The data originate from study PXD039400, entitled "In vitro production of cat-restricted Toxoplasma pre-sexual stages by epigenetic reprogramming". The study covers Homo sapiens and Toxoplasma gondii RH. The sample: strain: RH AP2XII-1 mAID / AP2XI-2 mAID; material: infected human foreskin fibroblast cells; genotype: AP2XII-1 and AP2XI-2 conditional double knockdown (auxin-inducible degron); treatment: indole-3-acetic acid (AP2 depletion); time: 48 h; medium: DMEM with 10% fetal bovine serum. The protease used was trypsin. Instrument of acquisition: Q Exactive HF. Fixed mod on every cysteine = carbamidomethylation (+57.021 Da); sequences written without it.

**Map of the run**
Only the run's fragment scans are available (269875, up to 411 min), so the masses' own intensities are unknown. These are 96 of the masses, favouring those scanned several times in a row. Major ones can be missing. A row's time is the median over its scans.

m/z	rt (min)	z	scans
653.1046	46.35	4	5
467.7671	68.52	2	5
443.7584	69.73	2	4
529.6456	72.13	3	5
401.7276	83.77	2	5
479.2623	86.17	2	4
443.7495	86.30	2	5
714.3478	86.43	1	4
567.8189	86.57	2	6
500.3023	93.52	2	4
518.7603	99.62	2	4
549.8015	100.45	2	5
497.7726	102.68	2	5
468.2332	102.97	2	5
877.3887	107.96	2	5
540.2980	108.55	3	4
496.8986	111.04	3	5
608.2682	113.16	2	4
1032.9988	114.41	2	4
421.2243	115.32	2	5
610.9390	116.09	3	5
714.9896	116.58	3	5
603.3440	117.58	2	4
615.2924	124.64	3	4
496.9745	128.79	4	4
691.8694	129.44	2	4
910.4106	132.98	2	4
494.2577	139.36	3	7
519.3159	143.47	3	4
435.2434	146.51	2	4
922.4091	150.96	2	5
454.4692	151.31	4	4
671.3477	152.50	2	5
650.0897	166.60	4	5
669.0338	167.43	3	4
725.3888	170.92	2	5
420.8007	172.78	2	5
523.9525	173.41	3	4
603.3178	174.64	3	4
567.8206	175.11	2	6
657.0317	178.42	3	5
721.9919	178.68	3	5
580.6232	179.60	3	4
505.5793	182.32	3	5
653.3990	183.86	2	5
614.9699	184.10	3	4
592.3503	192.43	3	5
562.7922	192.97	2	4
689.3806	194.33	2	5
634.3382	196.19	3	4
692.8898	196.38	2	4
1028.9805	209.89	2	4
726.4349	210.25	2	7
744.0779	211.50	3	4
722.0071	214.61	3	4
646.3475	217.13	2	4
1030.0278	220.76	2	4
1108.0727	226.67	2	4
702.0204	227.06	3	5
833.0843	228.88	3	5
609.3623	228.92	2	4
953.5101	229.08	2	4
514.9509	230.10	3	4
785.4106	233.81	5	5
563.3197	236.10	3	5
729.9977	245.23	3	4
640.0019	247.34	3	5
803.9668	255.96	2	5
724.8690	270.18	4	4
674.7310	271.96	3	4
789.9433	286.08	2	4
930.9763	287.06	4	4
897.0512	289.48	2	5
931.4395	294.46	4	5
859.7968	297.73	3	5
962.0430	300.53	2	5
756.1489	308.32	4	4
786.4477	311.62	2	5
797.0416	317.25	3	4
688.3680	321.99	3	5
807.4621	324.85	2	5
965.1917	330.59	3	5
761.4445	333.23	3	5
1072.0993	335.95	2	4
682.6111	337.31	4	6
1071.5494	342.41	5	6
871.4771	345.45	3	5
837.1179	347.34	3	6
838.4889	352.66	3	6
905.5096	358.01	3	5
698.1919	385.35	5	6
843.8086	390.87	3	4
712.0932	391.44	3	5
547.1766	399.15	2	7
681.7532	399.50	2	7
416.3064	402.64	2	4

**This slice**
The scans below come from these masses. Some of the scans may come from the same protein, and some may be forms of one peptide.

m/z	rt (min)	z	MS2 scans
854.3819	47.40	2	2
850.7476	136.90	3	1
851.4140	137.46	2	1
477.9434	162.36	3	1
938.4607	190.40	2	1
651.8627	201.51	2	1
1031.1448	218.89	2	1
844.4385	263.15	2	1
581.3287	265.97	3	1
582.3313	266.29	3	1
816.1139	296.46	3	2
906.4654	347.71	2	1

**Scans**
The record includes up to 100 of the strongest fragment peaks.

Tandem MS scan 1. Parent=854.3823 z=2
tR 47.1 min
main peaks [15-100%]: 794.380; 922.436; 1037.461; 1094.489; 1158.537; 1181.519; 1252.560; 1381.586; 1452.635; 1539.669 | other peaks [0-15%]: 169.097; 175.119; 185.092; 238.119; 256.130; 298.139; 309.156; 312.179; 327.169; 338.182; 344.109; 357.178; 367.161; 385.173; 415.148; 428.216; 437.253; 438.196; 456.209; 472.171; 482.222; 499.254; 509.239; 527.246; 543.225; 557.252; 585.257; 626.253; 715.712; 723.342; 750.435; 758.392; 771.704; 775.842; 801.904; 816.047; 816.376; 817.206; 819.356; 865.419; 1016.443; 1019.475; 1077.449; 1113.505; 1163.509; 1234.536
Peptide: APSAEASGDGAAGGGDVYR (almost certain)
Protein: inorganic diphosphatase (TGVEG_283830, V4Z933, Toxoplasma gondii)
Matched peaks: 169.097 = b2, 175.119 = y1, 185.092 = int(PS), 238.119 = b3-H2O, 256.130 = b3, 309.156 = b4-H2O, 327.169 = b4, 338.182 = y2, 385.173 = int(PSAE), 428.216 = a5, 437.253 = y3, 438.196 = b5-H2O, 456.209 = b5, 499.254 = a6, 509.239 = b6-H2O, 527.246 = b6, 723.342 = y7, 794.380 = y8, 865.419 = y9, 922.436 = y10, 1037.461 = y11, 1094.489 = y12, 1163.509 = y13-H2O, 1181.519 = y13, 1234.536 = y14-H2O, 1252.560 = y14, 1452.635 = y16, 1539.669 = y17

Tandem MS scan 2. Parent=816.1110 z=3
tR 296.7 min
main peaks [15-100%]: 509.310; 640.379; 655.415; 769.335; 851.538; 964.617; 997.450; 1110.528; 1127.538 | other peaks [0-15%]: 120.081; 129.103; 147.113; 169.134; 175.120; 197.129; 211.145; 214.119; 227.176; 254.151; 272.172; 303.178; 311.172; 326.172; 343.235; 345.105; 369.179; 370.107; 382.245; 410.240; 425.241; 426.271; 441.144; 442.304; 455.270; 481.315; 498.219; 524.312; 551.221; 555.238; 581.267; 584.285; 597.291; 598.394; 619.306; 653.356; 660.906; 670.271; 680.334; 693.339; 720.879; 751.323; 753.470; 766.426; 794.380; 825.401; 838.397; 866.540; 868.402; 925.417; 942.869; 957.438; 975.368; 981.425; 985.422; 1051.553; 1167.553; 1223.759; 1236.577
Peptide: GDGDPLDVVEIGSEVLPVGGVVPVK (almost certain)
Protein: inorganic diphosphatase (TGVEG_283830, V4Z933, Toxoplasma gondii)
Matched peaks: 129.103 = y1-H2O, 147.113 = y1, 169.134 = int(PV-CO), 197.129 = int(PV), 211.145 = int(PL), 214.119 = int(VGG), 254.151 = int(PVG), 311.172 = int(PVGG), 326.172 = int(DPL), 343.235 = y3, 345.105 = b4, 410.240 = int(PVGGV), 425.241 = int(PLDV), 426.271 = y9²⁺, 442.304 = y4, 509.310 = int(PVGGVV), 524.312 = int(PLDVV), 555.238 = b6, 598.394 = y6, 640.379 = y13²⁺, 655.415 = y7, 670.271 = b7, 751.323 = b8-H2O, 769.335 = b8, 851.538 = y9, 868.402 = b9, 964.617 = y10, 997.450 = b10, 1110.528 = b11, 1167.553 = b12, 1236.577 = b13-H2O

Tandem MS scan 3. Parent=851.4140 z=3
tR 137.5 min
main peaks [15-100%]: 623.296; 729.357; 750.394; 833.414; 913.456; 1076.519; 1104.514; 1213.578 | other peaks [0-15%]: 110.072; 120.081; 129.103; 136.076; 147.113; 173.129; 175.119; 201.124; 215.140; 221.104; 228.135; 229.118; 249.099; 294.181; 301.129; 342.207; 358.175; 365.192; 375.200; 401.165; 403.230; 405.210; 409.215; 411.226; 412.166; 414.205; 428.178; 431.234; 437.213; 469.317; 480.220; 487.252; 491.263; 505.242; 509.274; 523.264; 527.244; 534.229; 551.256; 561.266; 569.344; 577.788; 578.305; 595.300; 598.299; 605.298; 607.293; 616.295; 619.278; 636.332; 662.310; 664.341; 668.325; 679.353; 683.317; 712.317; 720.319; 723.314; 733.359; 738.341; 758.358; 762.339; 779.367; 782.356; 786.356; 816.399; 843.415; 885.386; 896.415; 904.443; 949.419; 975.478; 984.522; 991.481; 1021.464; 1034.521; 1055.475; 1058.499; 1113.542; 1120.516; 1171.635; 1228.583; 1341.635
Peptide: LPTDNVVN[Deamidated]QFGHDEAALPAADAER as its M+1 isotope (about even); else LPTDN[Deamidated]VVNQFGHDEAALPAADAER as its M+1 isotope (less likely); else LPTDNVVNQFGHDEAALPAADAER as its M+2 isotope (less likely); else LPTDNVVNQ[Deamidated]FGHDEAALPAADAER as its M+1 isotope (less likely)
A deamidated peptide is hard to tell from a heavier isotope of the unmodified one.
Protein: inorganic diphosphatase (TGVEG_283830, V4Z933, Toxoplasma gondii)
Matched peaks (best match): 110.072 = imm. H, 120.081 = imm. F, 175.119 = y1, 294.181 = b3-H2O, 358.175 = y3-NH3, 375.200 = y3, 409.215 = b4-H2O, 428.178 = int(PTDN), 527.244 = int(PTDNV), 561.266 = y5, 623.296 = b6-NH3, 662.310 = b12²⁺, 683.317 = y13²⁺, 712.317 = y7-NH3, 729.357 = y7, 913.456 = y9, 984.522 = y10, 1113.542 = y11, 1120.516 = y21²⁺, 1228.583 = y12

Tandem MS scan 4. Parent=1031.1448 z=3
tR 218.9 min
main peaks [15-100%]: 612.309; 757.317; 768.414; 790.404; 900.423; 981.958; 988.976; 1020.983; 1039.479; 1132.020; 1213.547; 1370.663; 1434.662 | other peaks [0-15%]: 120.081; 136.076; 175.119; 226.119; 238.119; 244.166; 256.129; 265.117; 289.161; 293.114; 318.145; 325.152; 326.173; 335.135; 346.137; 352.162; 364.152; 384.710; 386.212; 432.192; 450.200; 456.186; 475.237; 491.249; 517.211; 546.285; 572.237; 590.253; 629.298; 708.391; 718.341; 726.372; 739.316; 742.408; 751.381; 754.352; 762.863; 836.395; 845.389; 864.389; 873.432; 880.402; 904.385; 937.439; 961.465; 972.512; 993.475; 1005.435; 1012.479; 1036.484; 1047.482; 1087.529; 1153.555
Peptide: EYASTLYWNYGAFPQTWEDPREPGGR as its M+1 isotope (almost certain)
Protein: inorganic diphosphatase (TGVEG_283830, V4Z933, Toxoplasma gondii)
Matched peaks: 120.081 = imm. F, 136.076 = imm. Y, 175.119 = y1, 226.119 = int(PQ), 265.117 = a2, 289.161 = y3, 293.114 = b2, 335.135 = int(NYG), 346.137 = b3-H2O, 364.152 = b3, 384.710 = y7²⁺, 386.212 = y4, 751.381 = y7-NH3, 754.352 = y13-NH3²⁺, 757.317 = int(PQTWED), 762.863 = y13²⁺, 768.414 = y7, 836.395 = y14²⁺, 900.423 = y16²⁺, 981.958 = y17²⁺, 1012.479 = y9, 1132.020 = y19²⁺, 1213.547 = y20²⁺

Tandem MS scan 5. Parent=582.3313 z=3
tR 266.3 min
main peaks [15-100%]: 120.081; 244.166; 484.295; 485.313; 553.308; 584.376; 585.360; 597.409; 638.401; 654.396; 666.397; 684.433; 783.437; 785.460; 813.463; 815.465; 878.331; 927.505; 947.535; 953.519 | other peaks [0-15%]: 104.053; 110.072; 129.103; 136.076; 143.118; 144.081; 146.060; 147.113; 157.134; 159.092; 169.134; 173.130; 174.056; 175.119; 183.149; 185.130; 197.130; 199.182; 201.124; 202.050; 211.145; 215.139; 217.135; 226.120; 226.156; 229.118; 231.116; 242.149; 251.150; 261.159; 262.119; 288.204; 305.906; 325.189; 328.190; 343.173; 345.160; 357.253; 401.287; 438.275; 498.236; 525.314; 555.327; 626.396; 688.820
Peptide: DARPLLFNMVVEIPK as its M+3 isotope (almost certain)
Protein: inorganic diphosphatase (TGVEG_283830, V4Z933, Toxoplasma gondii)
Matched peaks: 104.053 = imm. M, 120.081 = imm. F, 129.103 = y1-H2O, 147.113 = y1, 183.149 = int(PL-CO), 201.124 = int(VE-CO), 211.145 = int(PL), 226.156 = y2-H2O, 229.118 = int(VE), 231.116 = int(MV), 244.166 = y2, 261.159 = int(LF), 262.119 = int(FN), 325.189 = b6-NH3²⁺, 328.190 = int(VVE), 343.173 = b3, 345.160 = int(NMV), 357.253 = y3, 525.314 = a5, 553.308 = b5, 585.360 = y5, 638.401 = a6, 666.397 = b6, 684.433 = y6, 813.463 = b7, 815.465 = y7, 927.505 = b8

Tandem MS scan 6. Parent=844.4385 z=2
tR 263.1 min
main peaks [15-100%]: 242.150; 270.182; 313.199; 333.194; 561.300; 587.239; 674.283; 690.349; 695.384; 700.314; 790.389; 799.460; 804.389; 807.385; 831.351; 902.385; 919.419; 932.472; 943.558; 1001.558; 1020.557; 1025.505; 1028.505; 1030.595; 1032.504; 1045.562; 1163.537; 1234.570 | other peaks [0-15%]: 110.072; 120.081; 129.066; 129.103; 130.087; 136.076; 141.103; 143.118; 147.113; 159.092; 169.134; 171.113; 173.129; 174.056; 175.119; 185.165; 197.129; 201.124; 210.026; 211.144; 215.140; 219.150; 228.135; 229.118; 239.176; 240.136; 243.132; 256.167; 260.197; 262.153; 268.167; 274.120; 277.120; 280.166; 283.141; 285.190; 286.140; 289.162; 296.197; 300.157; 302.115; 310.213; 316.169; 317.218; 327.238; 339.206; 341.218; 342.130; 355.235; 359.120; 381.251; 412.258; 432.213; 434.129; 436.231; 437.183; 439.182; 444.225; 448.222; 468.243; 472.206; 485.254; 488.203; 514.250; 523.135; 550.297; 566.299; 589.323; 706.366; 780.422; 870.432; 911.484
Peptide: VLGALAMIDGGELDWK (almost certain)
Protein: inorganic diphosphatase (TGVEG_283830, V4Z933, Toxoplasma gondii)
Matched peaks: 129.066 = int(GA), 129.103 = y1-H2O, 130.087 = y1-NH3, 143.118 = int(LG-CO), 147.113 = y1, 159.092 = imm. W, 171.113 = int(LG), 185.165 = a2, 201.124 = int(ID-CO), 215.140 = int(EL-CO), 229.118 = int(ID), 242.150 = int(LGA), 243.132 = int(EL), 256.167 = int(ALA), 270.182 = b3, 274.120 = int(DW-CO), 286.140 = int(IDG), 300.157 = int(GEL), 302.115 = int(DW), 316.169 = y2-NH3, 333.194 = y2, 341.218 = b4, 355.235 = int(LGAL), 359.120 = int(DGGE), 448.222 = y3, 561.300 = y4, 690.349 = y5, 804.389 = y7, 902.385 = y8-NH3, 919.419 = y8, 1032.504 = y9, 1163.537 = y10, 1234.570 = y11

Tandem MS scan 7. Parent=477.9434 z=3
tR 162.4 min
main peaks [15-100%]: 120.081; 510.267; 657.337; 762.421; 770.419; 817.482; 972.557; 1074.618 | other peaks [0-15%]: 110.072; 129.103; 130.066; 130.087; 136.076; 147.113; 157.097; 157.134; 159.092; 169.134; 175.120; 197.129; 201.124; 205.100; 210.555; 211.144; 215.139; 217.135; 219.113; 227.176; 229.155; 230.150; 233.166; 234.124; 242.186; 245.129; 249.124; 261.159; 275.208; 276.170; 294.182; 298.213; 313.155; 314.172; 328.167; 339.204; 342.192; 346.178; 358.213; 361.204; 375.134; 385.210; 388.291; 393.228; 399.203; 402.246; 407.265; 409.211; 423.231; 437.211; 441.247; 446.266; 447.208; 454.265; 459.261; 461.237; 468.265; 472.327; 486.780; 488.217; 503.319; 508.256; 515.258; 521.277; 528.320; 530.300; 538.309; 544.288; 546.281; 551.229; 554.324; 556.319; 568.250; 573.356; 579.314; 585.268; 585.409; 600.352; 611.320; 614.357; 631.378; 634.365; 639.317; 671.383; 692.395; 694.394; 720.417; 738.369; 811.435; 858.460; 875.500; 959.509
Peptide: LPFTPIMQDLKK as its M+1 isotope (almost certain)
Protein: inorganic diphosphatase (TGVEG_283830, V4Z933, Toxoplasma gondii)
Matched peaks: 120.081 = imm. F, 129.103 = y1-H2O, 130.087 = y1-NH3, 147.113 = y1, 211.144 = b2, 275.208 = y2, 328.167 = int(PFT-H2O), 346.178 = int(PFT), 358.213 = b3, 375.134 = int(MQD), 388.291 = y3, 441.247 = b4-H2O, 459.261 = b4, 486.780 = y8²⁺, 488.217 = int(IMQD), 503.319 = y4, 528.320 = a5, 538.309 = b5-H2O, 556.319 = b5, 585.268 = int(PIMQD), 614.357 = y5-NH3, 631.378 = y5, 762.421 = y6, 875.500 = y7, 972.557 = y8

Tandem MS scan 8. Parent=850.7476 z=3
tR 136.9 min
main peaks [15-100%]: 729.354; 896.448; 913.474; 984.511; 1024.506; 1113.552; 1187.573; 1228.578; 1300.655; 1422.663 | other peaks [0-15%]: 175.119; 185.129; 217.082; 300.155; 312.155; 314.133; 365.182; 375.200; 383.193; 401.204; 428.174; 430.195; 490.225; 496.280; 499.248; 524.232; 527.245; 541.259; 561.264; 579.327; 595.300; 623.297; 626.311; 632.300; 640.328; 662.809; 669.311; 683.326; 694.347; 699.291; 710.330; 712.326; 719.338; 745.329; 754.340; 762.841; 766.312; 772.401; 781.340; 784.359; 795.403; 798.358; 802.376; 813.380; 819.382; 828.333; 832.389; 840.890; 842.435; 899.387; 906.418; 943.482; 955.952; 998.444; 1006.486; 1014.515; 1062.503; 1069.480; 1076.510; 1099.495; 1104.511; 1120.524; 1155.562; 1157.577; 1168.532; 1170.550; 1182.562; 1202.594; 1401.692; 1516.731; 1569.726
Peptide: LPTDNVVNQFGHDEAALPAADAER (almost certain)
Protein: inorganic diphosphatase (TGVEG_283830, V4Z933, Toxoplasma gondii)
Matched peaks: 175.119 = y1, 185.129 = int(AL), 217.082 = int(TD), 314.133 = int(PTD), 365.182 = y7²⁺, 375.200 = y3, 430.195 = int(TDNV), 490.225 = y4, 524.232 = b5-NH3, 527.245 = int(PTDNV), 541.259 = b5, 561.264 = y5, 623.297 = b6-NH3, 626.311 = int(PTDNVV), 632.300 = y6, 640.328 = b6, 683.326 = y13²⁺, 710.330 = b13-H2O²⁺, 712.326 = y7-NH3, 719.338 = b13²⁺, 729.354 = y7, 819.382 = b15²⁺, 840.890 = y16-NH3²⁺, 842.435 = y8, 896.448 = y9-NH3, 906.418 = y17²⁺, 913.474 = y9, 955.952 = y18²⁺, 984.511 = y10, 1062.503 = y20²⁺, 1113.552 = y11, 1170.550 = y22²⁺, 1228.578 = y12, 1422.663 = y14, 1569.726 = y15

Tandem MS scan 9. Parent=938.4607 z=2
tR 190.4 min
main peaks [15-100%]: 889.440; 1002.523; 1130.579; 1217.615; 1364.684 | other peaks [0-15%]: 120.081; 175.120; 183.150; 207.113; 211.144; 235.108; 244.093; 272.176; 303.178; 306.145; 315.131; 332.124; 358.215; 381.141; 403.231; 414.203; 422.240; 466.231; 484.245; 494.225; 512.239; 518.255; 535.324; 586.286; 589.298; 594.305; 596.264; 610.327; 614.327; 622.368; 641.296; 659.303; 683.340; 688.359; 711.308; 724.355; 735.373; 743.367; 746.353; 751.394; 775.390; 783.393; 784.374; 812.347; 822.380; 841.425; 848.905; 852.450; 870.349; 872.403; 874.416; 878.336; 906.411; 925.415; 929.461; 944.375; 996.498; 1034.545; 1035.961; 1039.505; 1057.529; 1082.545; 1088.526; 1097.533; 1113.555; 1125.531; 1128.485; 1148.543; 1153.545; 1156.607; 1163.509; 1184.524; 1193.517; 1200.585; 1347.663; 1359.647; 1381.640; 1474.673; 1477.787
Peptide: EGDPLFSQLNSVADVER (almost certain)
Protein: inorganic diphosphatase (TGVEG_283830, V4Z933, Toxoplasma gondii)
Matched peaks: 120.081 = imm. F, 175.120 = y1, 183.150 = int(PL-CO), 207.113 = int(FS-CO), 211.144 = int(PL), 235.108 = int(FS), 358.215 = int(PLF), 381.141 = b4-H2O, 403.231 = y3, 484.245 = a5, 494.225 = b5-H2O, 512.239 = b5, 518.255 = y4, 589.298 = y5, 641.296 = b6-H2O, 659.303 = b6, 688.359 = y6, 775.390 = y7, 872.403 = y8-NH3, 889.440 = y8, 929.461 = precursor-H2O²⁺, 1002.523 = y9, 1113.555 = y10-NH3, 1130.579 = y10, 1200.585 = y11-NH3, 1217.615 = y11, 1347.663 = y12-NH3, 1364.684 = y12, 1477.787 = y13

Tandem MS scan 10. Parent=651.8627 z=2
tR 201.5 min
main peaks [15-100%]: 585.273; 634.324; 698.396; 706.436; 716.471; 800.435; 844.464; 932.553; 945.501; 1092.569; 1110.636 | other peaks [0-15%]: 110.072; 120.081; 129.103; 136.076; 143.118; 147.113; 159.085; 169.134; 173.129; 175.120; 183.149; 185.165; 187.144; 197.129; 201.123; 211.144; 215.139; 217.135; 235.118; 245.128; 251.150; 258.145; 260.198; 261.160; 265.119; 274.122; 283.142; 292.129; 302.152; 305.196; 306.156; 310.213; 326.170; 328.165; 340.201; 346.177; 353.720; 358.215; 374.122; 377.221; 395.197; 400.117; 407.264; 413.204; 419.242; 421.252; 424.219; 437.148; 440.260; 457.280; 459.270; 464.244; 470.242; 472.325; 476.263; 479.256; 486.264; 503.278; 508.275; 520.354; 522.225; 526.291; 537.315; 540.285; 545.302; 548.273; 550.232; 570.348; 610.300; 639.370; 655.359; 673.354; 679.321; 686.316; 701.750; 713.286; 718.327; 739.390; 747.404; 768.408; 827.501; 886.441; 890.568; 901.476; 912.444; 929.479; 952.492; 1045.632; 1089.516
Peptide: LPFTPIMQDLK (almost certain)
Protein: inorganic diphosphatase (TGVEG_283830, V4Z933, Toxoplasma gondii)
Matched peaks: 120.081 = imm. F, 129.103 = y1-H2O, 147.113 = y1, 183.149 = a2, 211.144 = b2, 260.198 = y2, 328.165 = int(PFT-H2O), 340.201 = b3-H2O, 346.177 = int(PFT), 358.215 = b3, 464.244 = y8-H2O²⁺, 470.242 = int(PIMQ), 486.264 = y4-NH3, 503.278 = y4, 585.273 = int(PIMQD), 634.324 = y5, 747.404 = y6, 800.435 = b7, 844.464 = y7, 945.501 = y8, 1092.569 = y9
Probable second peptide in the scan: VLCEFLYMVK, 2+, precursor 651.34. Ions: 377.221 = y3, 540.285 = y4, 929.479 = y7, 1089.516 = y8

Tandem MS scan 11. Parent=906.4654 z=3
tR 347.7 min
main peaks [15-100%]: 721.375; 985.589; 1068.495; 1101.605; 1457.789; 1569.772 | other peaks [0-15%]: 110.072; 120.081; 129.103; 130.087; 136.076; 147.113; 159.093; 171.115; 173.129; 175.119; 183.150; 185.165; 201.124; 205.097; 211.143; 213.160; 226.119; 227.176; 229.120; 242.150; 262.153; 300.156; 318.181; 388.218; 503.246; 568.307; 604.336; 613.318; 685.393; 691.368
Peptide: no reliable match

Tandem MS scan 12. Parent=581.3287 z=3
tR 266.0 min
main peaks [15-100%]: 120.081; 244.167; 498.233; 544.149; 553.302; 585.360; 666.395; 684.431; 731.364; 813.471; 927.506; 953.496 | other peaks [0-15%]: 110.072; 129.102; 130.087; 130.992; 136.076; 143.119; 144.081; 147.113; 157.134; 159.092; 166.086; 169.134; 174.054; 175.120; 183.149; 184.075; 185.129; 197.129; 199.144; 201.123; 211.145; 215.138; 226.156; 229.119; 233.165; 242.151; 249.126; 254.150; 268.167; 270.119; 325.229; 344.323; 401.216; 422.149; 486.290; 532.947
Peptide: DARPLLFNMVVEIPK (almost certain)
Protein: inorganic diphosphatase (TGVEG_283830, V4Z933, Toxoplasma gondii)
Matched peaks: 120.081 = imm. F, 129.102 = y1-H2O, 130.087 = y1-NH3, 147.113 = y1, 183.149 = int(PL-CO), 199.144 = int(VV), 201.123 = int(VE-CO), 211.145 = int(PL), 226.156 = y2-H2O, 229.119 = int(VE), 244.167 = y2, 486.290 = y4, 553.302 = b5, 585.360 = y5, 666.395 = b6, 684.431 = y6, 813.471 = b7, 927.506 = b8

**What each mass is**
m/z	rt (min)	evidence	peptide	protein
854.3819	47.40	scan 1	APSAEASGDGAAGGGDVYR	inorganic diphosphatase (V4Z933)
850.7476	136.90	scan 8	LPTDNVVNQFGHDEAALPAADAER	inorganic diphosphatase (V4Z933)
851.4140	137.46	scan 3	LPTDNVVN[Deamidated]QFGHDEAALPAADAER as its M+1 isotope (uncertain)	inorganic diphosphatase (V4Z933)
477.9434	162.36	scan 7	LPFTPIMQDLKK as its M+1 isotope	inorganic diphosphatase (V4Z933)
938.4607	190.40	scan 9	EGDPLFSQLNSVADVER	inorganic diphosphatase (V4Z933)
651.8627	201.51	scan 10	LPFTPIMQDLK	inorganic diphosphatase (V4Z933)
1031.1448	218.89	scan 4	EYASTLYWNYGAFPQTWEDPREPGGR as its M+1 isotope	inorganic diphosphatase (V4Z933)
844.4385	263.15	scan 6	VLGALAMIDGGELDWK	inorganic diphosphatase (V4Z933)
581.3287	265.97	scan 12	DARPLLFNMVVEIPK	inorganic diphosphatase (V4Z933)
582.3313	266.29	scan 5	DARPLLFNMVVEIPK as its M+3 isotope	inorganic diphosphatase (V4Z933)
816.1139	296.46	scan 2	GDGDPLDVVEIGSEVLPVGGVVPVK	inorganic diphosphatase (V4Z933)
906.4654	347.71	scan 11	unlabelled	-

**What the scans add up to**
- Scans 1, 2, 3, 4, 5, 6, 7, 8, 9, 10 and 12: 9 peptides of inorganic diphosphatase (TGVEG_283830, V4Z933, Toxoplasma gondii). These scans cover residues 168-186, 224-238, 250-261, 267-292, 299-339, 345-361 and 379-402 of its 491 residues.